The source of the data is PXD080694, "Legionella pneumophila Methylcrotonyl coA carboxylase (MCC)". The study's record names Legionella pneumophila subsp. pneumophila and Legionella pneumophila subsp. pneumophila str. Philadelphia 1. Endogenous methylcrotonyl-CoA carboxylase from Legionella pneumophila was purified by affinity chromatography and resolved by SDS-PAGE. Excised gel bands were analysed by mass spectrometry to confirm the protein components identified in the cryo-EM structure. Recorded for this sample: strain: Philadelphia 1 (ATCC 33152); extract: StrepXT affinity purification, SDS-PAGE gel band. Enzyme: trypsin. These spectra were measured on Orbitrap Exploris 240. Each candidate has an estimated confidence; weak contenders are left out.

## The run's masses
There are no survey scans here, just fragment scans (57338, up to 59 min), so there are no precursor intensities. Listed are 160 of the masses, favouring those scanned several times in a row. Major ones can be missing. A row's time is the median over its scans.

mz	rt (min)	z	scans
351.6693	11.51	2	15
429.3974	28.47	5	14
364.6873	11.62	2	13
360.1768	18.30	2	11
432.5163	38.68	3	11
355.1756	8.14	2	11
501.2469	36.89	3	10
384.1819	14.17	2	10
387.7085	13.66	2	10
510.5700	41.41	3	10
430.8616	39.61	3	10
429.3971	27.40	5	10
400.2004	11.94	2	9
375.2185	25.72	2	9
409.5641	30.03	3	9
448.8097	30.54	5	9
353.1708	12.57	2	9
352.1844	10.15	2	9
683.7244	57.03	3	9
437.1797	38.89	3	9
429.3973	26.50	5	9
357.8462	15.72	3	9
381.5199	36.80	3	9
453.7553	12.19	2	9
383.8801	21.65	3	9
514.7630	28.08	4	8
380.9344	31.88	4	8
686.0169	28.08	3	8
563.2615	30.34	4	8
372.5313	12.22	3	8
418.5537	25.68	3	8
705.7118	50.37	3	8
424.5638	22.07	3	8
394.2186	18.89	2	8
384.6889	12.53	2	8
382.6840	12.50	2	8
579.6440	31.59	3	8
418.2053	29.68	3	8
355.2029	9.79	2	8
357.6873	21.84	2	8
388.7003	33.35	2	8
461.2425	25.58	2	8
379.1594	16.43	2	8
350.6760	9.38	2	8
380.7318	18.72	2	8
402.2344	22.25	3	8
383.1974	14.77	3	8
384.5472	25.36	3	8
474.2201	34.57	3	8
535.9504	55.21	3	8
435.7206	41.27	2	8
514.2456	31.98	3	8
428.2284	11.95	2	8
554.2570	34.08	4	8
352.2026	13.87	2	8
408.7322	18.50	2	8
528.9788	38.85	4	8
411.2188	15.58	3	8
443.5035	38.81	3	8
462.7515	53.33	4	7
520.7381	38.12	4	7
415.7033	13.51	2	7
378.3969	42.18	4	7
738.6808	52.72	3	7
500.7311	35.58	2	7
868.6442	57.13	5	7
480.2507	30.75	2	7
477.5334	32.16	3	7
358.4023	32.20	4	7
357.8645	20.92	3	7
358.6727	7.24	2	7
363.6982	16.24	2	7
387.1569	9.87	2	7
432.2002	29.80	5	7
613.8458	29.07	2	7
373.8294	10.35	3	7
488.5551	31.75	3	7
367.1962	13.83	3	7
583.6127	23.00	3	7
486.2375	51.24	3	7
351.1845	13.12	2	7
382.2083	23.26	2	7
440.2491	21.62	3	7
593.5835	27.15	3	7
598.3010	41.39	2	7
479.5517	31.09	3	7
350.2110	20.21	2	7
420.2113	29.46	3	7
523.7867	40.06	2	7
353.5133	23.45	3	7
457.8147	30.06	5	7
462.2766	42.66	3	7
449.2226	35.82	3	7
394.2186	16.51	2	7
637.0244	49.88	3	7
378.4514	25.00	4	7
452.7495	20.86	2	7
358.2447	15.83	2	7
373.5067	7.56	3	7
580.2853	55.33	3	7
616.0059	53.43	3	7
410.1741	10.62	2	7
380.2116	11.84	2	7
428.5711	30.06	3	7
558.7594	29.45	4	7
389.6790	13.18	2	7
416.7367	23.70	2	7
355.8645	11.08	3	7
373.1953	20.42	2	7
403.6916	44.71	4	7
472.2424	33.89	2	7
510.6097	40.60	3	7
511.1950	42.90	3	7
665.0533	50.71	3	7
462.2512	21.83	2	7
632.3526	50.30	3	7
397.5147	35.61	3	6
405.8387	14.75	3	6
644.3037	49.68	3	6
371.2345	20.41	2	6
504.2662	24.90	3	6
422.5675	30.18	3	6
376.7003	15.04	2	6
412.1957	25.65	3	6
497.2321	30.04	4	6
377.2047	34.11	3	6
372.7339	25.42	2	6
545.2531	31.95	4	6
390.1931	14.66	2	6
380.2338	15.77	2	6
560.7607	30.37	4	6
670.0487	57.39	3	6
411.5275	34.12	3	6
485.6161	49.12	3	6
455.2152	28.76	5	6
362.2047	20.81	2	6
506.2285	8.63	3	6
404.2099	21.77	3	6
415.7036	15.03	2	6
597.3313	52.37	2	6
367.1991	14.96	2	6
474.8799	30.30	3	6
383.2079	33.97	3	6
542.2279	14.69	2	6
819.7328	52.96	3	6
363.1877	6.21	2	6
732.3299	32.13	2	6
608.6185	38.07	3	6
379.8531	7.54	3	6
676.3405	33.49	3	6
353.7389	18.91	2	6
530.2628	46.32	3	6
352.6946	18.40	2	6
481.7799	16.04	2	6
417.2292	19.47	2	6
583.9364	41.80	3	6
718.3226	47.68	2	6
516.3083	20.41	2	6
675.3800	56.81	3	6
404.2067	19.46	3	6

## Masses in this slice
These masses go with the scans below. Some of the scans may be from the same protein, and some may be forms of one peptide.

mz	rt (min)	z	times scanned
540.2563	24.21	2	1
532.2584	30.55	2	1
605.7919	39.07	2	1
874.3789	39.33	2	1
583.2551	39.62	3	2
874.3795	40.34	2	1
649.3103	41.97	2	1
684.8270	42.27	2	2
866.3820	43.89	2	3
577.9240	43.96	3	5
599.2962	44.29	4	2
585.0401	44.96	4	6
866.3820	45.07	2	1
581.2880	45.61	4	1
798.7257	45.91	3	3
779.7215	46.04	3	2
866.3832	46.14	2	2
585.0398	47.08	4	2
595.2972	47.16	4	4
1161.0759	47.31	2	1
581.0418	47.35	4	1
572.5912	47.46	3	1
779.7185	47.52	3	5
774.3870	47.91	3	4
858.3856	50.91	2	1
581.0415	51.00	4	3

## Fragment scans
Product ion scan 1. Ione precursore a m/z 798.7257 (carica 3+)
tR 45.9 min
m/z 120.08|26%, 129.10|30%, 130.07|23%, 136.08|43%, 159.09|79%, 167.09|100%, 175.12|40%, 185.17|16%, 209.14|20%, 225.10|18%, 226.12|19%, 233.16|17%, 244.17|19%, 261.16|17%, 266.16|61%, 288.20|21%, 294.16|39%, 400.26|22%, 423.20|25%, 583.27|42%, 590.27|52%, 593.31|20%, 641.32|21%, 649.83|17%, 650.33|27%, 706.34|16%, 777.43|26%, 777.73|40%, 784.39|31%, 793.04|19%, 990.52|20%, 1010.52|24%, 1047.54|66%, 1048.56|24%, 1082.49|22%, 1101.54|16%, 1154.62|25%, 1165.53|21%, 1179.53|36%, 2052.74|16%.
Fragment annotation:
mz,ion
175.12,y1+
226.12,y3++
777.43,y6+
990.52,y8+
1047.54,y9+
649.83,y11++
294.16,b2+
423.20,b3+
650.33,b5+
641.32,y11-NH3++
1101.54,b19-H2O++
167.09,a1+
266.16,a2+
793.04,p-NH3+++
233.16,internal LF-CO
261.16,internal LF
120.08,immonium F
Proposed sequence: H[Carbamidomethyl]VEVQIM[Oxidation]ADNHGNVVNLFER [30%]; or [Carbamidomethyl]-HVEVQIM[Oxidation]ADNHGNVVNLFER [10%]
The site of the modification is ambiguous.
From: Biotin carboxylase (lpg1829, Q5ZUG9), if the peptide is right

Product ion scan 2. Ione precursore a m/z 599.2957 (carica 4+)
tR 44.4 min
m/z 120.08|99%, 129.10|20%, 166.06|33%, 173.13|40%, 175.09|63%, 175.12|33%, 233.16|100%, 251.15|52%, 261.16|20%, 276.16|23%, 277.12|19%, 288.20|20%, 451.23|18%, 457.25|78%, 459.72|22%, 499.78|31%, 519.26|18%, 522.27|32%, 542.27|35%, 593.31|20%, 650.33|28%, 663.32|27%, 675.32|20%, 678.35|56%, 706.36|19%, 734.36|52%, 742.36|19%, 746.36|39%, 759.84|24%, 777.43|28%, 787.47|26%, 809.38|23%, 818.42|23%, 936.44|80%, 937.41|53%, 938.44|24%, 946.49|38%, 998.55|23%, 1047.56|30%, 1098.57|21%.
Fragment annotation:
mz,ion
175.12,y1+
451.23,y3+
678.35,y5+
777.43,y6+
1047.56,y9+
522.27,b4+
650.33,b5+
759.84,b13++
809.38,b14++
734.36,y13-NH3++
120.08,immonium F
Proposed sequence: [Carbamidomethyl]-HVEVQIM[Oxidation]ADNHGNVVNLFER [15%]; or H[Carbamidomethyl]VEVQIM[Oxidation]ADNHGNVVNLFER [15%]; or HVE[Carbamidomethyl]VQIM[Oxidation]ADNHGNVVNLFER [5%]
The site of the modification is ambiguous.
From: Biotin carboxylase (lpg1829, Q5ZUG9), if the peptide is right

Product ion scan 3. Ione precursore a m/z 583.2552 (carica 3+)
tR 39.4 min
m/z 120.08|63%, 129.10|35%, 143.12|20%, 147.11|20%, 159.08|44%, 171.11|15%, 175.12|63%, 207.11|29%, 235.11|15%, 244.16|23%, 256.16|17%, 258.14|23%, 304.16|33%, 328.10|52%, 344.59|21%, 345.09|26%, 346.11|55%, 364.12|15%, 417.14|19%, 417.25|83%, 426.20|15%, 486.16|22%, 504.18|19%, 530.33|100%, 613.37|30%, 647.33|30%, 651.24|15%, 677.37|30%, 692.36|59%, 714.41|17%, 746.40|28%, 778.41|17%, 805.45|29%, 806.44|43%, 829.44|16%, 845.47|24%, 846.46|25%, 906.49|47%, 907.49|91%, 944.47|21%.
Fragment annotation:
mz,ion
175.12,y1+
304.16,y2+
417.25,y3+
530.33,y4+
677.37,y5+
778.41,y6+
364.12,b3+
613.37,y5-CH4SO+
714.41,y6-CH4SO+
829.44,y7-CH4SO+
944.47,y8-CH4SO+
346.11,b3-H2O+
417.14,b4-H2O+
504.18,b5-H2O+
651.24,b6-H2O+
120.08,immonium F
Proposed sequence: ESM[Oxidation]ASFADDTM[Oxidation]IIER [99%]
From: Biotin carboxylase (lpg1829, Q5ZUG9)

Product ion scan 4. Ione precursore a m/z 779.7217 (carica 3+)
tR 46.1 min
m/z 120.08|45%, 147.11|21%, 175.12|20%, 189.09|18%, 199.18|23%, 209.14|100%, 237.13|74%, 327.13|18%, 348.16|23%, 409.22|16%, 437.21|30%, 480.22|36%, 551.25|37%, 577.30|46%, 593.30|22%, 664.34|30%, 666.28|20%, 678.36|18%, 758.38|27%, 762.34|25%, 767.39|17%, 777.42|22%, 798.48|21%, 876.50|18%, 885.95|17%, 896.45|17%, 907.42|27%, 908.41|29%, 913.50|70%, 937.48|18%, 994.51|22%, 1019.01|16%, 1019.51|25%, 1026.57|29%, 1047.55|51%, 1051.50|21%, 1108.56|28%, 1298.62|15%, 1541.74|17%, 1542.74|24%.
Fragment annotation:
mz,ion
175.12,y1+
678.36,y5+
777.42,y6+
876.50,y7+
1047.55,y9+
237.13,b2+
593.30,b5+
348.16,b3-H2O+
907.42,b8-NH3+
209.14,a2+
758.38,p-CH4SO+++
120.08,immonium F
Proposed sequence: HVEVQIM[Oxidation]ADNHGNVVNLFER [90%]
From: Biotin carboxylase (lpg1829, Q5ZUG9)

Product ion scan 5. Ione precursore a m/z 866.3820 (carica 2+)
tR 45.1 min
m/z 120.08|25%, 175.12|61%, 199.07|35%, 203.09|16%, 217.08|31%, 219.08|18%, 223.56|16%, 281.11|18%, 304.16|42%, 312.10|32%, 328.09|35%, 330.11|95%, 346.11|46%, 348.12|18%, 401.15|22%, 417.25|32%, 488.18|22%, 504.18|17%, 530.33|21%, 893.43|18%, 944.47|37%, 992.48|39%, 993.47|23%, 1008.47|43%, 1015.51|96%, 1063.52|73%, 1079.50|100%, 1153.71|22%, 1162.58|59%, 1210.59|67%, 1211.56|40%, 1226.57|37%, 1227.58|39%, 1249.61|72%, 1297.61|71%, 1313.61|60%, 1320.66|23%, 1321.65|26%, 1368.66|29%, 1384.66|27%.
Compared with scan 3, this peptide measures about 15.99 Da lighter. The peaks in common include that scan's y1+, y2+, y3+ and y4+. Shifted by that mass: scan 3's b3+ to 348.12.
Fragment annotation:
mz,ion
175.12,y1+
304.16,y2+
417.25,y3+
530.33,y4+
893.43,y7+
1008.47,y8+
1079.50,y9+
1226.57,y10+
1313.61,y11+
1384.66,y12+
217.08,b2+
348.12,b3+
944.47,y8-CH4SO+
1015.51,y9-CH4SO+
1162.58,y10-CH4SO+
1249.61,y11-CH4SO+
199.07,b2-H2O+
330.11,b3-H2O+
401.15,b4-H2O+
488.18,b5-H2O+
203.09,internal MA
219.08,internal SM
120.08,immonium F
1227.58,y10+ M+1
Proposed sequence: ESMASFADDTM[Oxidation]IIER [99%]
From: Biotin carboxylase (lpg1829, Q5ZUG9)

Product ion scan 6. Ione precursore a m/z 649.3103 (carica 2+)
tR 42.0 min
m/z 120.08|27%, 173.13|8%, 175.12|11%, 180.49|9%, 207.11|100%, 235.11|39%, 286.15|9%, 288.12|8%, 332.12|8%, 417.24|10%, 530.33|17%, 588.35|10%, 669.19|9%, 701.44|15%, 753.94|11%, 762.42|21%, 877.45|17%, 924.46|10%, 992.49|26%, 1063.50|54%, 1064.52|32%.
Relative to scan 5, this peptide measures about 434.14 Da lighter. Recurring here: scan 5's y1+, y3+ and y4+.
Fragment annotation:
mz,ion
175.12,y1+
417.24,y3+
530.33,y4+
762.42,y6+
877.45,y7+
1063.50,y9+
235.11,b2+
207.11,a2+
120.08,immonium F
Proposed sequence: SFADDTMIIER [99%]
From: Biotin carboxylase (lpg1829, Q5ZUG9)

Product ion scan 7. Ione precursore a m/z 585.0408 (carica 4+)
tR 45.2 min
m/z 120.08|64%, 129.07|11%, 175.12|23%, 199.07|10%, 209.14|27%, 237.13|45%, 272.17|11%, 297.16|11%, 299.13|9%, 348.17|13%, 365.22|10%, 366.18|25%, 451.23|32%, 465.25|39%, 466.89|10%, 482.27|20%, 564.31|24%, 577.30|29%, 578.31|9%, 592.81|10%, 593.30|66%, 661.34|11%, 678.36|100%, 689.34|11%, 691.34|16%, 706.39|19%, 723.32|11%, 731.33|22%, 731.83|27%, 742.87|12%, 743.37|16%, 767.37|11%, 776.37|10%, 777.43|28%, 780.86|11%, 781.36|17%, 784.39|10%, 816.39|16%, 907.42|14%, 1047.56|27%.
The same neutral mass as scan 4, in a different charge state. The peaks in common include that scan's b2+, b5+, y1+, y5+, y6+ and y9+.
Fragment annotation:
mz,ion
175.12,y1+
451.23,y3+
564.31,y4+
678.36,y5+
777.43,y6+
1047.56,y9+
592.81,y10++
742.87,y13++
816.39,y14++
237.13,b2+
366.18,b3+
465.25,b4+
593.30,b5+
297.16,b5++
706.39,b6+
731.33,b13++
780.86,b14++
661.34,y5-NH3+
784.39,y14-CH4SO++
348.17,b3-H2O+
209.14,a2+
120.08,immonium F
731.83,b13++ M+1
743.37,y13++ M+1
781.36,b14++ M+1
Proposed sequence: HVEVQIM[Oxidation]ADNHGNVVNLFER [99%]
From: Biotin carboxylase (lpg1829, Q5ZUG9)

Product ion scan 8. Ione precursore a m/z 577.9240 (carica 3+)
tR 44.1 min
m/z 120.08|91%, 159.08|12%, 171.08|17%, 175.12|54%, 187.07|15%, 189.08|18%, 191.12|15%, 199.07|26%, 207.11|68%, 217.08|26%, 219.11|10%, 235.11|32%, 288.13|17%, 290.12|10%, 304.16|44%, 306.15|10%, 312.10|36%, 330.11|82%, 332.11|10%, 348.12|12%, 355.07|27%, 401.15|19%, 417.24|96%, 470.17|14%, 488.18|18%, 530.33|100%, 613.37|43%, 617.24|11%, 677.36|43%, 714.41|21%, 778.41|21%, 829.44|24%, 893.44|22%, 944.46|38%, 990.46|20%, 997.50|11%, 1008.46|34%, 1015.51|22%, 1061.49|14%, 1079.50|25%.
The same neutral mass as scan 5, in a different charge state. The peaks in common include that scan's b3+, y1+, y2+, y3+, y4+, y7+, y8+ and y9+.
Fragment annotation:
mz,ion
175.12,y1+
304.16,y2+
417.24,y3+
530.33,y4+
677.36,y5+
778.41,y6+
893.44,y7+
1008.46,y8+
1079.50,y9+
217.08,b2+
348.12,b3+
613.37,y5-CH4SO+
714.41,y6-CH4SO+
829.44,y7-CH4SO+
944.46,y8-CH4SO+
990.46,y8-H2O+
1015.51,y9-CH4SO+
1061.49,y9-H2O+
199.07,b2-H2O+
330.11,b3-H2O+
401.15,b4-H2O+
488.18,b5-H2O+
189.08,a2+
159.08,internal AS
187.07,internal AD
191.12,internal FA-CO
207.11,internal SF-CO
219.11,internal FA
235.11,internal SF
288.13,internal ASF-H2O
290.12,internal SMA
306.15,internal ASF
332.11,internal DDT
120.08,immonium F
Proposed sequence: ESMASFADDTM[Oxidation]IIER [99%]
From: Biotin carboxylase (lpg1829, Q5ZUG9)

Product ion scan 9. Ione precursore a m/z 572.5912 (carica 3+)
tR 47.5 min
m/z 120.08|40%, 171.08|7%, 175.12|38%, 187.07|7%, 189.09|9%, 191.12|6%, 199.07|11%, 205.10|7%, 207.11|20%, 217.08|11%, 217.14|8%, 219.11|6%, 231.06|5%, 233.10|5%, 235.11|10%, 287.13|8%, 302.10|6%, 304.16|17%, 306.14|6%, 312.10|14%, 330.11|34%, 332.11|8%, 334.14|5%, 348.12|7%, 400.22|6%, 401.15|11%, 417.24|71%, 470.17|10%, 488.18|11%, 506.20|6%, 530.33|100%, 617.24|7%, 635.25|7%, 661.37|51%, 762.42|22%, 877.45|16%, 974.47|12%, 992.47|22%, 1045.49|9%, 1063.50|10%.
Compared with scan 5, the neutral mass is about 16.00 Da lighter. Shared peaks include that scan's b2+, b3+, y1+, y2+, y3+ and y4+. Moved by the same mass: scan 5's y7+ to 877.45, y8+ to 992.47, y9+ to 1063.50.
Fragment annotation:
mz,ion
175.12,y1+
304.16,y2+
417.24,y3+
530.33,y4+
661.37,y5+
762.42,y6+
877.45,y7+
992.47,y8+
1063.50,y9+
217.08,b2+
348.12,b3+
287.13,y2-NH3+
400.22,y3-NH3+
974.47,y8-H2O+
1045.49,y9-H2O+
199.07,b2-H2O+
330.11,b3-H2O+
401.15,b4-H2O+
488.18,b5-H2O+
635.25,b6-H2O+
189.09,a2+
187.07,internal AD
191.12,internal FA-CO
205.10,internal TM-CO
207.11,internal SF-CO
219.11,internal FA
231.06,internal DD
233.10,internal TM
235.11,internal SF
302.10,internal ADD
306.14,internal ASF
332.11,internal DDT
334.14,internal FAD
120.08,immonium F
Proposed sequence: ESMASFADDTMIIER [99%]
From: Biotin carboxylase (lpg1829, Q5ZUG9)

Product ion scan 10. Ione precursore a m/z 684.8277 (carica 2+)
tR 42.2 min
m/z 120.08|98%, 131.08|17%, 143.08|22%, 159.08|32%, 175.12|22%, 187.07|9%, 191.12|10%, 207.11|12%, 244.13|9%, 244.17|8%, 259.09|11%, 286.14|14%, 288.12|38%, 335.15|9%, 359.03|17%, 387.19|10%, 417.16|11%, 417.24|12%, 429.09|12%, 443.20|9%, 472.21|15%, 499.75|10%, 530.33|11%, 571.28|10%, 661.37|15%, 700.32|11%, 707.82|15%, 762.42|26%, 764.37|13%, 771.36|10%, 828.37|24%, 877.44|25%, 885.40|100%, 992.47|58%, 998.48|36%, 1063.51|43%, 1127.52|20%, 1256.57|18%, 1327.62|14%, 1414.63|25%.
Against scan 6, this peptide measures about 71.03 Da heavier. Recurring here: that scan's y1+, y4+, y6+, y7+ and y9+.
Fragment annotation:
mz,ion
175.12,y1+
530.33,y4+
661.37,y5+
762.42,y6+
877.44,y7+
992.47,y8+
1063.51,y9+
159.08,b2+
131.08,a2+
187.07,internal AD
120.08,immonium F
Proposed sequence: ASFADDTMIIER [99%]
From: Biotin carboxylase (lpg1829, Q5ZUG9)

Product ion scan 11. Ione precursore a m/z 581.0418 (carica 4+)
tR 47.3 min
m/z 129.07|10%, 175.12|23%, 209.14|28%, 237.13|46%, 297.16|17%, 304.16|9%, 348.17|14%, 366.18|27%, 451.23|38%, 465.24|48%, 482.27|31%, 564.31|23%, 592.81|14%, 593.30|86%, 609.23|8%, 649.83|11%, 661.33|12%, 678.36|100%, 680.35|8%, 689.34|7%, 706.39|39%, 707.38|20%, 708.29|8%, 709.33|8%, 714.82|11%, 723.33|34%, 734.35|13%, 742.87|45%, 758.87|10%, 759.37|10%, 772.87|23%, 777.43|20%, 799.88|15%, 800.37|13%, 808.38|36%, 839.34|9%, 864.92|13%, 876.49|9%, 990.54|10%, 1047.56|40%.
Relative to scan 7, this peptide measures about 16.00 Da lighter. Recurring here: scan 7's y1+, y3+, y4+, y5+, y6+, y9+, y10++ and y13++. Shifted by that mass, divided by the ion's charge: that scan's b13++ to 723.33, b14++ to 772.87, y14++ to 808.38.
Fragment annotation:
mz,ion
175.12,y1+
304.16,y2+
451.23,y3+
564.31,y4+
678.36,y5+
777.43,y6+
876.49,y7+
990.54,y8+
1047.56,y9+
592.81,y10++
649.83,y11++
742.87,y13++
808.38,y14++
864.92,y15++
237.13,b2+
366.18,b3+
465.24,b4+
593.30,b5+
297.16,b5++
706.39,b6+
723.33,b13++
772.87,b14++
661.33,y5-NH3+
734.35,y13-NH3++
799.88,y14-NH3++
348.17,b3-H2O+
714.82,b13-NH3++
209.14,a2+
Proposed sequence: HVEVQIMADNHGNVVNLFER [99%]
From: Biotin carboxylase (lpg1829, Q5ZUG9)

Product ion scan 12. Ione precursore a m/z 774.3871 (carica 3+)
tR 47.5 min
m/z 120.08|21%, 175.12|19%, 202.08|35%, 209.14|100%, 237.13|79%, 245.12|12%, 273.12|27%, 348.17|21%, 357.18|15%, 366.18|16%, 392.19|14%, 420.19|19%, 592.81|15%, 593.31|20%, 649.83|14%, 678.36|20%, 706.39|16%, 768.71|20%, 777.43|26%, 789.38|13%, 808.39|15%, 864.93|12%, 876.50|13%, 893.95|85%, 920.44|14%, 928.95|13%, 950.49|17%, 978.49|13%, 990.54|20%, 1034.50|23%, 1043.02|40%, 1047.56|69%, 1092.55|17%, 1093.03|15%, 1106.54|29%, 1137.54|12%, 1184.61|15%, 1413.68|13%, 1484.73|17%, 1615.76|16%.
Same neutral mass as scan 11, at another charge and at about the same time. Recurring here: that scan's y6+, y7+, y8+, y9+, y10++, y11++, y14++ and y15++.
Fragment annotation:
mz,ion
175.12,y1+
678.36,y5+
777.43,y6+
876.50,y7+
990.54,y8+
1047.56,y9+
1184.61,y10+
592.81,y10++
649.83,y11++
1413.68,y12+
1484.73,y13+
1615.76,y14+
808.39,y14++
864.93,y15++
928.95,y16++
978.49,y17++
1043.02,y18++
1092.55,y19++
237.13,b2+
366.18,b3+
593.31,b5+
706.39,b6+
1137.54,b10+
920.44,y16-NH3++
1034.50,y18-NH3++
348.17,b3-H2O+
209.14,a2+
768.71,p-NH3+++
357.18,internal EVQ
120.08,immonium F
Proposed sequence: HVEVQIMADNHGNVVNLFER [99%]
From: Biotin carboxylase (lpg1829, Q5ZUG9)

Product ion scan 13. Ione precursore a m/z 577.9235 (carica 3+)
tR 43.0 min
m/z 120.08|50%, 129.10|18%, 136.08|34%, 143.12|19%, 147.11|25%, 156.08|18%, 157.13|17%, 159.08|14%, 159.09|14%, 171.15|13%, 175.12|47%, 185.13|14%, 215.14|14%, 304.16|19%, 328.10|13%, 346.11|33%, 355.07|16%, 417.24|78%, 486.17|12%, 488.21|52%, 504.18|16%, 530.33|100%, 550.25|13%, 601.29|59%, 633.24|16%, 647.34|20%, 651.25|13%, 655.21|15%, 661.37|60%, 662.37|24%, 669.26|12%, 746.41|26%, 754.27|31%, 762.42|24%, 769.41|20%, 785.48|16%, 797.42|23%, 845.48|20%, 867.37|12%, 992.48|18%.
The same neutral mass as scan 5, in a different charge state, but 2 min earlier. A modification may sit on another residue here, which would move the fragments between the two sites. The peaks in common include scan 5's y1+, y2+, y3+ and y4+.
Fragment annotation:
mz,ion
175.12,y1+
304.16,y2+
417.24,y3+
530.33,y4+
661.37,y5+
762.42,y6+
992.48,y8+
669.26,b6+
346.11,b3-H2O+
504.18,b5-H2O+
651.25,b6-H2O+
159.08,internal AS
120.08,immonium F
Proposed sequence: ESM[Oxidation]ASFADDTMIIER [99%]
From: Biotin carboxylase (lpg1829, Q5ZUG9)

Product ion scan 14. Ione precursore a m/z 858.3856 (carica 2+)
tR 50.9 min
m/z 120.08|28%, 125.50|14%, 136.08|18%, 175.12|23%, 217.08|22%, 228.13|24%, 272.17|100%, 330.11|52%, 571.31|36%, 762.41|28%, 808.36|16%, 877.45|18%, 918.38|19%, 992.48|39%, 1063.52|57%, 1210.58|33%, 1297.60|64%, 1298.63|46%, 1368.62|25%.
The same neutral mass as scan 9, at another charge, but 3 min later. Shared peaks include scan 9's b2+, y1+, y6+, y7+, y8+ and y9+.
Fragment annotation:
mz,ion
175.12,y1+
762.41,y6+
877.45,y7+
992.48,y8+
1063.52,y9+
1210.58,y10+
1297.60,y11+
1368.62,y12+
217.08,b2+
330.11,b3-H2O+
120.08,immonium F
Proposed sequence: ESMASFADDTMIIER [99%]
From: Biotin carboxylase (lpg1829, Q5ZUG9)

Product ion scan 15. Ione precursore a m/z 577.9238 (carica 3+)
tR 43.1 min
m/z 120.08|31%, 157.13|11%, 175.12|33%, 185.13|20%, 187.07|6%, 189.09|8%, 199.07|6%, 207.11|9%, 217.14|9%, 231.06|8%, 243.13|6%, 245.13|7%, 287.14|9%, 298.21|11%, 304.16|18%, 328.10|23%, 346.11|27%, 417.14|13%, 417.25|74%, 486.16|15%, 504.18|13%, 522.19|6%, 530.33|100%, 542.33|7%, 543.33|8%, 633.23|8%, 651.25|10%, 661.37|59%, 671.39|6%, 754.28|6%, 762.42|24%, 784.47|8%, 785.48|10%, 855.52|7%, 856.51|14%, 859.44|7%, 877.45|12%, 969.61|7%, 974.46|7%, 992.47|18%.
The same neutral mass as scan 5, at another charge, but 2 min earlier. A modification may sit on another residue here, which would move the fragments between the two sites. The peaks in common include scan 5's y1+, y2+, y3+ and y4+.
Fragment annotation:
mz,ion
175.12,y1+
304.16,y2+
417.25,y3+
530.33,y4+
661.37,y5+
762.42,y6+
877.45,y7+
992.47,y8+
522.19,b5+
287.14,y2-NH3+
974.46,y8-H2O+
199.07,b2-H2O+
346.11,b3-H2O+
417.14,b4-H2O+
504.18,b5-H2O+
651.25,b6-H2O+
189.09,a2+
187.07,internal AD
217.14,internal MI-CO
231.06,internal DD
243.13,internal IE
245.13,internal MI
120.08,immonium F
Proposed sequence: ESM[Oxidation]ASFADDTMIIER [99%]
From: Biotin carboxylase (lpg1829, Q5ZUG9)

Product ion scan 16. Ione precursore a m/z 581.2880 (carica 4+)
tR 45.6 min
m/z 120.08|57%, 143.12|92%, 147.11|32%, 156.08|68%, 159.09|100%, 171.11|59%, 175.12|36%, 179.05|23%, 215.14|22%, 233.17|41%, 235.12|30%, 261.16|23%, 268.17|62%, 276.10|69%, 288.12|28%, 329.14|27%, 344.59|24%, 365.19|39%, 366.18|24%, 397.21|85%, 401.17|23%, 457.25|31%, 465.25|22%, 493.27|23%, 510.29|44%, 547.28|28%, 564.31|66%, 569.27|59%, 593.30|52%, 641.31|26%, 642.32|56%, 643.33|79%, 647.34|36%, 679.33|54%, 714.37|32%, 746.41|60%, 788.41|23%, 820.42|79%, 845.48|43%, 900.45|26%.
Relative to scan 12, this peptide measures about 0.98 Da heavier. Recurring here: scan 12's b3+, b5+ and y1+. Shifted by that mass: that scan's y5+ to 679.33.
Fragment annotation:
mz,ion
175.12,y1+
564.31,y4+
679.33,y5+
366.18,b3+
465.25,b4+
593.30,b5+
569.27,b10++
547.28,y4-NH3+
120.08,immonium F
Proposed sequence: HVEVQIMADNHGNVVN[Deamidated]LFER [80%]
From: Biotin carboxylase (lpg1829, Q5ZUG9), if the peptide is right

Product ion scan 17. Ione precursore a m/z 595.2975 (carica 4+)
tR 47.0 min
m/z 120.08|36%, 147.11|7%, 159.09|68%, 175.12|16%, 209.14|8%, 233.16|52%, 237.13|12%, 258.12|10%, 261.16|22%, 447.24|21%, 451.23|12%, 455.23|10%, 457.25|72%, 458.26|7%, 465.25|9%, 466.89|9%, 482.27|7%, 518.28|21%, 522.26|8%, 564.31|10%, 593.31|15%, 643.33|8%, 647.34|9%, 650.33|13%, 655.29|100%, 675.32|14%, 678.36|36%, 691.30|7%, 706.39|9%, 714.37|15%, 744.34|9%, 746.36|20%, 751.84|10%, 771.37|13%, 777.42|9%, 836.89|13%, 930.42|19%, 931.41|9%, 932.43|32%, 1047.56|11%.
Fragment annotation:
mz,ion
175.12,y1+
451.23,y3+
564.31,y4+
678.36,y5+
777.42,y6+
1047.56,y9+
771.37,y13++
836.89,y14++
237.13,b2+
465.25,b4+
593.31,b5+
706.39,b6+
751.84,b13++
447.24,b4-H2O+
209.14,a2+
120.08,immonium F
Proposed sequence: HVEVQIMADNH[Carbamidomethyl]GNVVNLFER [50%]; or HVEVQIMAD[Carbamidomethyl]NHGNVVNLFER [20%]
The site of the modification is ambiguous.
From: Biotin carboxylase (lpg1829, Q5ZUG9), if the peptide is right

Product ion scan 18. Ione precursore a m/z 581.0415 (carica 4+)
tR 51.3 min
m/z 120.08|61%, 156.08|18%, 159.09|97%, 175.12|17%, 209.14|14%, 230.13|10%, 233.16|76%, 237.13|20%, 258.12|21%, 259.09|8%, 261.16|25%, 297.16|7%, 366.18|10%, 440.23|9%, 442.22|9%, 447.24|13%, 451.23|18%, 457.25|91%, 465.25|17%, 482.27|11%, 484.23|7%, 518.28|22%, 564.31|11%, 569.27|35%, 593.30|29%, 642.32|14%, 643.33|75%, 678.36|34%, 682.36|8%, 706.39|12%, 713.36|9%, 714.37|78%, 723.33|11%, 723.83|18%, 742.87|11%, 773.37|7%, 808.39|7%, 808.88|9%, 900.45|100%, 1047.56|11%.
The same precursor as scan 11, but 4 min later. Shared peaks include scan 11's b13++, y1+, y3+, y4+, y5+, y9+, y13++ and y14++.
Fragment annotation:
mz,ion
175.12,y1+
451.23,y3+
564.31,y4+
678.36,y5+
1047.56,y9+
742.87,y13++
808.39,y14++
237.13,b2+
366.18,b3+
465.25,b4+
593.30,b5+
297.16,b5++
706.39,b6+
569.27,b10++
723.33,b13++
447.24,b4-H2O+
209.14,a2+
120.08,immonium F
723.83,b13++ M+1
Proposed sequence: HVEVQIMADNHGNVVNLFER [99%]
From: Biotin carboxylase (lpg1829, Q5ZUG9)
Probably mixed in: FLWAWPNAR, 2+, precursor 580.80. Ions: b2+ 261.16, y4+ 457.25, b4+ 518.28, y5+ 643.33, y6+ 714.37, y7+ 900.45

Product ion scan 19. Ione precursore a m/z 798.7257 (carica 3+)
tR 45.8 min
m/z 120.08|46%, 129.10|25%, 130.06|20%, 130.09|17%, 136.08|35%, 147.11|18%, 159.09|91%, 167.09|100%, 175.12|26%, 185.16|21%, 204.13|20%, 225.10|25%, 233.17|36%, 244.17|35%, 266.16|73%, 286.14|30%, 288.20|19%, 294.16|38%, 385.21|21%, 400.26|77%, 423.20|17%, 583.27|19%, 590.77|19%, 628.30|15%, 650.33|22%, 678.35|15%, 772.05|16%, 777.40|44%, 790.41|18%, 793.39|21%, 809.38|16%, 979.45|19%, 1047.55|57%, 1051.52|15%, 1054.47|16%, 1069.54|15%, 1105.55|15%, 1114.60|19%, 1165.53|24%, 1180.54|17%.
Fragment annotation:
mz,ion
175.12,y1+
678.35,y5+
1047.55,y9+
294.16,b2+
423.20,b3+
650.33,b5+
809.38,b14++
167.09,a1+
266.16,a2+
120.08,immonium F
Proposed sequence: H[Carbamidomethyl]VEVQIM[Oxidation]ADNHGNVVNLFER [30%]; or [Carbamidomethyl]-HVEVQIM[Oxidation]ADNHGNVVNLFER [5%]
The site of the modification is ambiguous.
From: Biotin carboxylase (lpg1829, Q5ZUG9), if the peptide is right

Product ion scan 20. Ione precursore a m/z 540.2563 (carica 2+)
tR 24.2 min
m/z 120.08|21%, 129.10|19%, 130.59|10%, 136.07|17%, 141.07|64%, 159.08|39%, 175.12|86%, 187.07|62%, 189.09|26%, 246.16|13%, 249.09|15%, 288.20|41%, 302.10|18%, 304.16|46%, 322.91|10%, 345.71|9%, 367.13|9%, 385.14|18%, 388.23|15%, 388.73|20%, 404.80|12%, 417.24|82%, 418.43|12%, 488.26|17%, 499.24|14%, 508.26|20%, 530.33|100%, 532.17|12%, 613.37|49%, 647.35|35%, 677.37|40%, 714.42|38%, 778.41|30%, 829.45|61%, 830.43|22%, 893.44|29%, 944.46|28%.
Relative to scan 13, this peptide measures about 652.25 Da lighter. Recurring here: scan 13's y1+, y2+, y3+ and y4+.
Fragment annotation:
mz,ion
175.12,y1+
304.16,y2+
417.24,y3+
530.33,y4+
677.37,y5+
778.41,y6+
893.44,y7+
187.07,b2+
302.10,b3+
613.37,y5-CH4SO+
944.46,y8-CH4SO+
385.14,b4-H2O+
532.17,b5-H2O+
159.08,a2+
508.26,p-CH4SO++
249.09,internal TM[Oxidation]
Proposed sequence: ADDTM[Oxidation]IIER [99%]
From: Biotin carboxylase (lpg1829, Q5ZUG9)

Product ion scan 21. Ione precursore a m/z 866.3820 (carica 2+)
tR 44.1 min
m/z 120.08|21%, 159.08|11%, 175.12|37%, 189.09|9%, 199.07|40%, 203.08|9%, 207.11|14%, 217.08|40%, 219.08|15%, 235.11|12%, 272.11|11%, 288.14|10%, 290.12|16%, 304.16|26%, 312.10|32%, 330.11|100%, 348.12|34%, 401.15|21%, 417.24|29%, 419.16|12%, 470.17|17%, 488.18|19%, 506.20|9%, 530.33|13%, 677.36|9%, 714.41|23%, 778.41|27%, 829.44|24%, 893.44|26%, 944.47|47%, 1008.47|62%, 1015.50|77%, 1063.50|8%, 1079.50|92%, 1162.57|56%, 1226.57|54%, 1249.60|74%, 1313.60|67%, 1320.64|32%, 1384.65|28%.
Same precursor as scan 5. The peaks in common include scan 5's y3+, y4+, y7+, y8+, y9+, y10+, y11+ and y12+.
Fragment annotation:
mz,ion
175.12,y1+
304.16,y2+
417.24,y3+
530.33,y4+
677.36,y5+
778.41,y6+
893.44,y7+
1008.47,y8+
1079.50,y9+
1226.57,y10+
1313.60,y11+
1384.65,y12+
217.08,b2+
348.12,b3+
419.16,b4+
714.41,y6-CH4SO+
829.44,y7-CH4SO+
944.47,y8-CH4SO+
1015.50,y9-CH4SO+
1162.57,y10-CH4SO+
1249.60,y11-CH4SO+
1320.64,y12-CH4SO+
199.07,b2-H2O+
330.11,b3-H2O+
401.15,b4-H2O+
488.18,b5-H2O+
189.09,a2+
159.08,internal AS
203.08,internal MA
207.11,internal SF-CO
219.08,internal SM
235.11,internal SF
272.11,internal SMA-H2O
290.12,internal SMA
120.08,immonium F
Proposed sequence: ESMASFADDTM[Oxidation]IIER [99%]
From: Biotin carboxylase (lpg1829, Q5ZUG9)

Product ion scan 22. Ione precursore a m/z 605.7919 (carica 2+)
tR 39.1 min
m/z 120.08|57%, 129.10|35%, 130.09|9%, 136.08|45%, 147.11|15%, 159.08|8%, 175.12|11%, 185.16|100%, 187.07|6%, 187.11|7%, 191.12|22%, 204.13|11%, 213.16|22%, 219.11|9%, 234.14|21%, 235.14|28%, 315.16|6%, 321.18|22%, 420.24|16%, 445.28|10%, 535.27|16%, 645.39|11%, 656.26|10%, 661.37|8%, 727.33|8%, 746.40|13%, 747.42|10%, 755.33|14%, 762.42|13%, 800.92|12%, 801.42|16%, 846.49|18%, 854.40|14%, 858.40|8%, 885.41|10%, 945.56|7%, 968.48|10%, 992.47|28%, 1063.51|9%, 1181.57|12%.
Relative to scan 6, this peptide measures about 87.04 Da lighter. Recurring here: scan 6's y1+, y6+ and y9+.
Fragment annotation:
mz,ion
175.12,y1+
661.37,y5+
762.42,y6+
992.47,y8+
1063.51,y9+
219.11,b2+
191.12,a2+
120.08,immonium F
Proposed sequence: FADDTMIIER [85%]
From: Biotin carboxylase (lpg1829, Q5ZUG9)

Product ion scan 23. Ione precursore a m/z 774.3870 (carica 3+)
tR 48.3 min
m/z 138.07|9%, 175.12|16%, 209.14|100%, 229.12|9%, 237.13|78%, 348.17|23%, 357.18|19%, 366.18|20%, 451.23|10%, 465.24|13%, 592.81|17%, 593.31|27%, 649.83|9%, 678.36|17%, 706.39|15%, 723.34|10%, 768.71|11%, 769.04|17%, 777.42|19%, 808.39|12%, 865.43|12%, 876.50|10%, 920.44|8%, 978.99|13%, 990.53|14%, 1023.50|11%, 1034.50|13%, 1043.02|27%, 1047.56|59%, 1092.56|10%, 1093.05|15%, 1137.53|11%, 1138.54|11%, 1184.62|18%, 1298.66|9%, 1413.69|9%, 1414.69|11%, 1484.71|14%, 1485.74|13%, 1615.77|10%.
Same precursor as scan 12. Recurring here: that scan's y10++, y11++, y12+, y13+, y14+, y14++, y18++ and y19++.
Fragment annotation:
mz,ion
175.12,y1+
451.23,y3+
678.36,y5+
777.42,y6+
876.50,y7+
990.53,y8+
1047.56,y9+
1184.62,y10+
592.81,y10++
1298.66,y11+
649.83,y11++
1413.69,y12+
1484.71,y13+
1615.77,y14+
808.39,y14++
1043.02,y18++
1092.56,y19++
237.13,b2+
366.18,b3+
465.24,b4+
593.31,b5+
706.39,b6+
1023.50,b9+
1137.53,b10+
723.34,b13++
920.44,y16-NH3++
1034.50,y18-NH3++
348.17,b3-H2O+
209.14,a2+
768.71,p-NH3+++
229.12,internal VE
357.18,internal EVQ
769.04,p-NH3+++ M+1
1093.05,y19++ M+1
1138.54,b10+ M+1
1414.69,y12+ M+1
Proposed sequence: HVEVQIMADNHGNVVNLFER [99%]
From: Biotin carboxylase (lpg1829, Q5ZUG9)

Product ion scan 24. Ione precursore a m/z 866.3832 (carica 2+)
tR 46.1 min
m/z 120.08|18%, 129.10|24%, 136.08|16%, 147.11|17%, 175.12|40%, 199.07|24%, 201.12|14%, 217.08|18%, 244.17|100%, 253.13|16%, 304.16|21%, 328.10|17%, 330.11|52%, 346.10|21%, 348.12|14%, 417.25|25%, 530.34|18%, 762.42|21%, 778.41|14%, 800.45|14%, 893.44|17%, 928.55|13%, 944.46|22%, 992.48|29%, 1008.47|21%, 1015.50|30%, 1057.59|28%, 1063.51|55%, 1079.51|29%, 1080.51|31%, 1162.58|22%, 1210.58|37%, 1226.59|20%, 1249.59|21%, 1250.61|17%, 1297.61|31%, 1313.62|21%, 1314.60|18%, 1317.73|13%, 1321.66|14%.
Same neutral mass as scan 8, in a different charge state, but 2 min later. The peaks in common include scan 8's y1+, y2+, y3+, y4+, y6+, y7+, y8+ and y9+.
Fragment annotation:
mz,ion
175.12,y1+
304.16,y2+
417.25,y3+
530.34,y4+
778.41,y6+
893.44,y7+
1008.47,y8+
1079.51,y9+
1226.59,y10+
1313.62,y11+
217.08,b2+
348.12,b3+
1015.50,y9-CH4SO+
1162.58,y10-CH4SO+
199.07,b2-H2O+
330.11,b3-H2O+
120.08,immonium F
1080.51,y9+ M+1
Proposed sequence: ESMASFADDTM[Oxidation]IIER [99%]
From: Biotin carboxylase (lpg1829, Q5ZUG9)

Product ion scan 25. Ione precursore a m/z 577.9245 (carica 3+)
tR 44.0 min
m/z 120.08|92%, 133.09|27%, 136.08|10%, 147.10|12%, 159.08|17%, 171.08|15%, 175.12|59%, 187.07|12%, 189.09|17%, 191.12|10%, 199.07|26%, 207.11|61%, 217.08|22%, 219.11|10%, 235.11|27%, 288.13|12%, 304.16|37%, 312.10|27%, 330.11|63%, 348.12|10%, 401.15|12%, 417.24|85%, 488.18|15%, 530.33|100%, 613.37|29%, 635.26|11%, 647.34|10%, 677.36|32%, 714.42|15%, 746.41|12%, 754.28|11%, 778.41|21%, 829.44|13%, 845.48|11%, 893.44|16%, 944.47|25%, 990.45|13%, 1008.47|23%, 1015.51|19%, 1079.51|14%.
The same neutral mass as scan 24, at another charge, but 2 min earlier. Recurring here: scan 24's b3+, y1+, y2+, y3+, y4+, y6+, y7+ and y8+.
Fragment annotation:
mz,ion
175.12,y1+
304.16,y2+
417.24,y3+
530.33,y4+
677.36,y5+
778.41,y6+
893.44,y7+
1008.47,y8+
217.08,b2+
348.12,b3+
613.37,y5-CH4SO+
714.42,y6-CH4SO+
829.44,y7-CH4SO+
944.47,y8-CH4SO+
990.45,y8-H2O+
1015.51,y9-CH4SO+
199.07,b2-H2O+
330.11,b3-H2O+
401.15,b4-H2O+
488.18,b5-H2O+
189.09,a2+
159.08,internal AS
187.07,internal AD
191.12,internal FA-CO
207.11,internal SF-CO
219.11,internal FA
235.11,internal SF
120.08,immonium F
Proposed sequence: ESMASFADDTM[Oxidation]IIER [99%]
From: Biotin carboxylase (lpg1829, Q5ZUG9)

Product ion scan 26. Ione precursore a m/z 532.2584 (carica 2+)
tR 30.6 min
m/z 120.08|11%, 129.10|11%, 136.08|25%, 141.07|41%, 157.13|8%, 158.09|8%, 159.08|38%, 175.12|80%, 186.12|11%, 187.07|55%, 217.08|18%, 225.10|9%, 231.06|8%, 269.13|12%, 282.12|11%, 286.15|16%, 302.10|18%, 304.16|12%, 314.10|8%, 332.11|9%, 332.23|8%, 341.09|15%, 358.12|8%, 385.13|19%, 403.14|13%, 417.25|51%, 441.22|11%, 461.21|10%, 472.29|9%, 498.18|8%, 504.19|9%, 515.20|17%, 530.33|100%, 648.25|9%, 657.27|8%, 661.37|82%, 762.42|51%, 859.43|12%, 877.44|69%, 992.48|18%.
Relative to scan 20, this peptide measures about 16.00 Da lighter. Shared peaks include that scan's b2+, b3+, y1+, y2+, y3+ and y4+. Shifted by that mass: that scan's y5+ to 661.37, y6+ to 762.42, y7+ to 877.44.
Fragment annotation:
mz,ion
175.12,y1+
304.16,y2+
417.25,y3+
530.33,y4+
661.37,y5+
762.42,y6+
877.44,y7+
992.48,y8+
187.07,b2+
302.10,b3+
403.14,b4+
158.09,y1-NH3+
286.15,y2-H2O+
859.43,y7-H2O+
385.13,b4-H2O+
159.08,a2+
217.08,internal DT
231.06,internal DD
314.10,internal DDT-H2O
332.11,internal DDT
461.21,internal DTMI
Proposed sequence: ADDTMIIER [99%]
From: Biotin carboxylase (lpg1829, Q5ZUG9)

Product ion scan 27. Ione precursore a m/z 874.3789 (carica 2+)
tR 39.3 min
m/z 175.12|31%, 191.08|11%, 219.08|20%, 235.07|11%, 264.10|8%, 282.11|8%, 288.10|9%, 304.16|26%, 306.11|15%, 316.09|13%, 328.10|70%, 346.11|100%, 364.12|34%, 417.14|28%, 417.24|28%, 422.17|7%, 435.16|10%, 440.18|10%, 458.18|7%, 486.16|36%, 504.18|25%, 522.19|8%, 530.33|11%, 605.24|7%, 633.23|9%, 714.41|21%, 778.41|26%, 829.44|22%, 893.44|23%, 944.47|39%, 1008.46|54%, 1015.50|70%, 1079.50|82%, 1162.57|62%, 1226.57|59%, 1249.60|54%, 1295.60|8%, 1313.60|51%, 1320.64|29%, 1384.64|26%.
Same neutral mass as scan 3, at another charge and at about the same time. The peaks in common include that scan's b3+, y1+, y2+, y3+, y4+ and y6+.
Fragment annotation:
mz,ion
175.12,y1+
304.16,y2+
417.24,y3+
530.33,y4+
778.41,y6+
893.44,y7+
1008.46,y8+
1079.50,y9+
1226.57,y10+
1313.60,y11+
1384.64,y12+
364.12,b3+
435.16,b4+
522.19,b5+
714.41,y6-CH4SO+
829.44,y7-CH4SO+
944.47,y8-CH4SO+
1015.50,y9-CH4SO+
1162.57,y10-CH4SO+
1249.60,y11-CH4SO+
1295.60,y11-H2O+
1320.64,y12-CH4SO+
346.11,b3-H2O+
417.14,b4-H2O+
504.18,b5-H2O+
191.08,internal M[Oxidation]A-CO
219.08,internal M[Oxidation]A
235.07,internal SM[Oxidation]
288.10,internal SM[Oxidation]A-H2O
306.11,internal SM[Oxidation]A
Proposed sequence: ESM[Oxidation]ASFADDTM[Oxidation]IIER [99%]
From: Biotin carboxylase (lpg1829, Q5ZUG9)

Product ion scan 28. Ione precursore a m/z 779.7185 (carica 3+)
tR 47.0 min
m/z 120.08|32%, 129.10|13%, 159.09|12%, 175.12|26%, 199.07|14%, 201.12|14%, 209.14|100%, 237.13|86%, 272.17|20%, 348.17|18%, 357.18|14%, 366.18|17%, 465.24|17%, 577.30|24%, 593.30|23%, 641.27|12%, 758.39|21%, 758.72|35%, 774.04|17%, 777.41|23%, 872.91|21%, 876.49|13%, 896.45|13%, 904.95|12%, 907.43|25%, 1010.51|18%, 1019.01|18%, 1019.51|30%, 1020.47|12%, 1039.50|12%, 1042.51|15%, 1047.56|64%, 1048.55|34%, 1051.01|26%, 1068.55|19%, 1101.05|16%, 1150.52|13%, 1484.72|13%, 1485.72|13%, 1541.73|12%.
Same neutral mass as scan 7, at another charge, but 2 min later. Recurring here: that scan's b2+, b3+, b4+, b5+, y1+, y6+ and y9+.
Fragment annotation:
mz,ion
175.12,y1+
777.41,y6+
876.49,y7+
1047.56,y9+
1484.72,y13+
872.91,y15++
1051.01,y18++
237.13,b2+
366.18,b3+
465.24,b4+
593.30,b5+
1019.01,y18-CH4SO++
348.17,b3-H2O+
907.43,b8-NH3+
209.14,a2+
758.39,p-CH4SO+++
774.04,p-NH3+++
357.18,internal EVQ
120.08,immonium F
758.72,p-CH4SO+++ M+1
1019.51,y18-CH4SO++ M+1
1485.72,y13+ M+1
Proposed sequence: HVEVQIM[Oxidation]ADNHGNVVNLFER [99%]
From: Biotin carboxylase (lpg1829, Q5ZUG9)

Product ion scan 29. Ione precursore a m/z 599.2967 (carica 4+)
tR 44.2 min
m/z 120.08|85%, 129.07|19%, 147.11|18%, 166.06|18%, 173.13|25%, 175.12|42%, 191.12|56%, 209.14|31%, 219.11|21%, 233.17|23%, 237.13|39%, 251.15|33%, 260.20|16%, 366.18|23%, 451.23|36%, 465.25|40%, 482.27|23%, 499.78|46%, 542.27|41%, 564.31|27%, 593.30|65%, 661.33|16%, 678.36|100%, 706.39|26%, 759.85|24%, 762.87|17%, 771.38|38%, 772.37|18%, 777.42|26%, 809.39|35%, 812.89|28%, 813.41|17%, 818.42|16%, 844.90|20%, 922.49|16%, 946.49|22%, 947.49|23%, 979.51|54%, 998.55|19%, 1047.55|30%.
Fragment annotation:
mz,ion
175.12,y1+
451.23,y3+
564.31,y4+
678.36,y5+
777.42,y6+
1047.55,y9+
771.38,y13++
844.90,y14++
237.13,b2+
366.18,b3+
465.25,b4+
593.30,b5+
706.39,b6+
759.85,b13++
661.33,y5-NH3+
762.87,y13-NH3++
812.89,y14-CH4SO++
209.14,a2+
120.08,immonium F
Proposed sequence: HVEVQIM[Oxidation]ADNH[Carbamidomethyl]GNVVNLFER [50%]; or HVEVQIM[Oxidation]AD[Carbamidomethyl]NHGNVVNLFER [25%]
The site of the modification is ambiguous.
From: Biotin carboxylase (lpg1829, Q5ZUG9), if the peptide is right

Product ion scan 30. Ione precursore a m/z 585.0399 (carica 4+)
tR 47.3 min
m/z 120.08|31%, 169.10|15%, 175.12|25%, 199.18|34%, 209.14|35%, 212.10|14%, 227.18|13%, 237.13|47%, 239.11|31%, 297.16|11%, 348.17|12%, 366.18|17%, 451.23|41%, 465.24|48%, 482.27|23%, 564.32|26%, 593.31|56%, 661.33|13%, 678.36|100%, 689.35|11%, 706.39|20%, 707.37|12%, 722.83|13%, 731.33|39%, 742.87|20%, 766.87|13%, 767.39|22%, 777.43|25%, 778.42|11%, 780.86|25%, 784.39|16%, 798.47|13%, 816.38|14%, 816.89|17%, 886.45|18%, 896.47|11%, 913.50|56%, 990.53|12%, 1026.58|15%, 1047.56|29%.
The same neutral mass as scan 28, in a different charge state and at about the same time. The peaks in common include scan 28's b2+, b3+, b4+, b5+, y1+, y6+ and y9+.
Fragment annotation:
mz,ion
175.12,y1+
451.23,y3+
564.32,y4+
678.36,y5+
777.43,y6+
990.53,y8+
1047.56,y9+
742.87,y13++
816.38,y14++
237.13,b2+
366.18,b3+
465.24,b4+
593.31,b5+
297.16,b5++
706.39,b6+
731.33,b13++
780.86,b14++
661.33,y5-NH3+
784.39,y14-CH4SO++
348.17,b3-H2O+
209.14,a2+
120.08,immonium F
816.89,y14++ M+1
Proposed sequence: HVEVQIM[Oxidation]ADNHGNVVNLFER [99%]
From: Biotin carboxylase (lpg1829, Q5ZUG9)

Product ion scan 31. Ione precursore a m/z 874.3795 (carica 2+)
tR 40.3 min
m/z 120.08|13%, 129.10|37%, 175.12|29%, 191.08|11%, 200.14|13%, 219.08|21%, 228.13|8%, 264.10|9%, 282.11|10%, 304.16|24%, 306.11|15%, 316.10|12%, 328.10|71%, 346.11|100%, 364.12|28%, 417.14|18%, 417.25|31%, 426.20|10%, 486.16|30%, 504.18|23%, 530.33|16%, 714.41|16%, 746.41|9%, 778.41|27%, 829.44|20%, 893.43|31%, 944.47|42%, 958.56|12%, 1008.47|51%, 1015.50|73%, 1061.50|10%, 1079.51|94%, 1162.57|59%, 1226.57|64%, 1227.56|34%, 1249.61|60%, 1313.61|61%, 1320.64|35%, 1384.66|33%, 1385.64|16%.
Same neutral mass as scan 3, in a different charge state. The peaks in common include scan 3's b3+, y1+, y2+, y3+, y4+ and y6+.
Fragment annotation:
mz,ion
175.12,y1+
304.16,y2+
417.25,y3+
530.33,y4+
778.41,y6+
893.43,y7+
1008.47,y8+
1079.51,y9+
1226.57,y10+
1313.61,y11+
364.12,b3+
714.41,y6-CH4SO+
829.44,y7-CH4SO+
944.47,y8-CH4SO+
1015.50,y9-CH4SO+
1061.50,y9-H2O+
1162.57,y10-CH4SO+
1249.61,y11-CH4SO+
1320.64,y12-CH4SO+
346.11,b3-H2O+
417.14,b4-H2O+
504.18,b5-H2O+
191.08,internal M[Oxidation]A-CO
219.08,internal M[Oxidation]A
306.11,internal SM[Oxidation]A
120.08,immonium F
Proposed sequence: ESM[Oxidation]ASFADDTM[Oxidation]IIER [99%]
From: Biotin carboxylase (lpg1829, Q5ZUG9)

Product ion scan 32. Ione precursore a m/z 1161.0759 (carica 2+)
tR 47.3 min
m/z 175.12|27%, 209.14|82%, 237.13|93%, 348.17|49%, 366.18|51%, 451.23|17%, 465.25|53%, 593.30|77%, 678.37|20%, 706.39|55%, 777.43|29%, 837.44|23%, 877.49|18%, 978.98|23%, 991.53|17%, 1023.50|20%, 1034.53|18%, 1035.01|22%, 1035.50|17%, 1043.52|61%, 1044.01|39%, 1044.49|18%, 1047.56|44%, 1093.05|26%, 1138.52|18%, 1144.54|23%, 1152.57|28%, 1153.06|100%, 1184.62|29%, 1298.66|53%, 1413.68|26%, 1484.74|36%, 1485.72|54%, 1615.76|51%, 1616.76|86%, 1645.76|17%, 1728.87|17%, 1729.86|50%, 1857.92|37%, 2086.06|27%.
Same neutral mass as scan 18, in a different charge state, but 4 min earlier. Shared peaks include that scan's b2+, b3+, b4+, b5+, b6+, y1+, y3+ and y9+.
Fragment annotation:
mz,ion
175.12,y1+
451.23,y3+
777.43,y6+
1047.56,y9+
1184.62,y10+
1298.66,y11+
1413.68,y12+
1484.74,y13+
1615.76,y14+
1728.87,y15+
237.13,b2+
366.18,b3+
465.25,b4+
593.30,b5+
706.39,b6+
837.44,b7+
1023.50,b9+
348.17,b3-H2O+
209.14,a2+
1152.57,p-NH3++
1616.76,y14+ M+1
Proposed sequence: HVEVQIMADNHGNVVNLFER [99%]
From: Biotin carboxylase (lpg1829, Q5ZUG9)

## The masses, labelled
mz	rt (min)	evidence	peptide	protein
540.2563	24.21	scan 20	ADDTM[Oxidation]IIER	Biotin carboxylase (Q5ZUG9)
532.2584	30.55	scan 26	ADDTMIIER	Biotin carboxylase (Q5ZUG9)
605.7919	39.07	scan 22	FADDTMIIER	Biotin carboxylase (Q5ZUG9)
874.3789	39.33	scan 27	ESM[Oxidation]ASFADDTM[Oxidation]IIER	Biotin carboxylase (Q5ZUG9)
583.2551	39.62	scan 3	ESM[Oxidation]ASFADDTM[Oxidation]IIER	Biotin carboxylase (Q5ZUG9)
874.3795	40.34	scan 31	ESM[Oxidation]ASFADDTM[Oxidation]IIER	Biotin carboxylase (Q5ZUG9)
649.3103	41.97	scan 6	SFADDTMIIER	Biotin carboxylase (Q5ZUG9)
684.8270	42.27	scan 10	ASFADDTMIIER	Biotin carboxylase (Q5ZUG9)
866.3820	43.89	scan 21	ESMASFADDTM[Oxidation]IIER	Biotin carboxylase (Q5ZUG9)
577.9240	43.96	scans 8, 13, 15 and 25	ESMASFADDTM[Oxidation]IIER	Biotin carboxylase (Q5ZUG9)
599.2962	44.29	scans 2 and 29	HVEVQIM[Oxidation]ADNH[Carbamidomethyl]GNVVNLFER (only a guess)	Biotin carboxylase (Q5ZUG9), if the peptide is right
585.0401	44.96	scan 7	HVEVQIM[Oxidation]ADNHGNVVNLFER	Biotin carboxylase (Q5ZUG9)
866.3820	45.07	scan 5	ESMASFADDTM[Oxidation]IIER	Biotin carboxylase (Q5ZUG9)
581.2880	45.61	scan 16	HVEVQIMADNHGNVVN[Deamidated]LFER (uncertain)	Biotin carboxylase (Q5ZUG9), if the peptide is right
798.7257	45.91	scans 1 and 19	H[Carbamidomethyl]VEVQIM[Oxidation]ADNHGNVVNLFER (only a guess)	Biotin carboxylase (Q5ZUG9), if the peptide is right
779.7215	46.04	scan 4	HVEVQIM[Oxidation]ADNHGNVVNLFER	Biotin carboxylase (Q5ZUG9)
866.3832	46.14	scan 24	ESMASFADDTM[Oxidation]IIER	Biotin carboxylase (Q5ZUG9)
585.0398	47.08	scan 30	HVEVQIM[Oxidation]ADNHGNVVNLFER	Biotin carboxylase (Q5ZUG9)
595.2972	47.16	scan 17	HVEVQIMADNH[Carbamidomethyl]GNVVNLFER (only a guess)	Biotin carboxylase (Q5ZUG9), if the peptide is right
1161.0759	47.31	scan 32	HVEVQIMADNHGNVVNLFER	Biotin carboxylase (Q5ZUG9)
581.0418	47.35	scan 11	HVEVQIMADNHGNVVNLFER	Biotin carboxylase (Q5ZUG9)
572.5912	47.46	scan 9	ESMASFADDTMIIER	Biotin carboxylase (Q5ZUG9)
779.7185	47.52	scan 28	HVEVQIM[Oxidation]ADNHGNVVNLFER	Biotin carboxylase (Q5ZUG9)
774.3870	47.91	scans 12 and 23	HVEVQIMADNHGNVVNLFER	Biotin carboxylase (Q5ZUG9)
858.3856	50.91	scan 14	ESMASFADDTMIIER	Biotin carboxylase (Q5ZUG9)
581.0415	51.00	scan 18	HVEVQIMADNHGNVVNLFER	Biotin carboxylase (Q5ZUG9)

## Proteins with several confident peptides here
- Scans 3, 4, 5, 6, 7, 8, 9, 10, 11, 12, 13, 14, 15, 18, 20, 21, 22, 23, 24, 25, 26, 27, 28, 30, 31 and 32: 6 peptides of Biotin carboxylase (lpg1829, Q5ZUG9). These scans cover residues 210-224 and 231-250 of its 677 residues. Scans 1, 2, 16, 17, 19 and 29 may belong here too.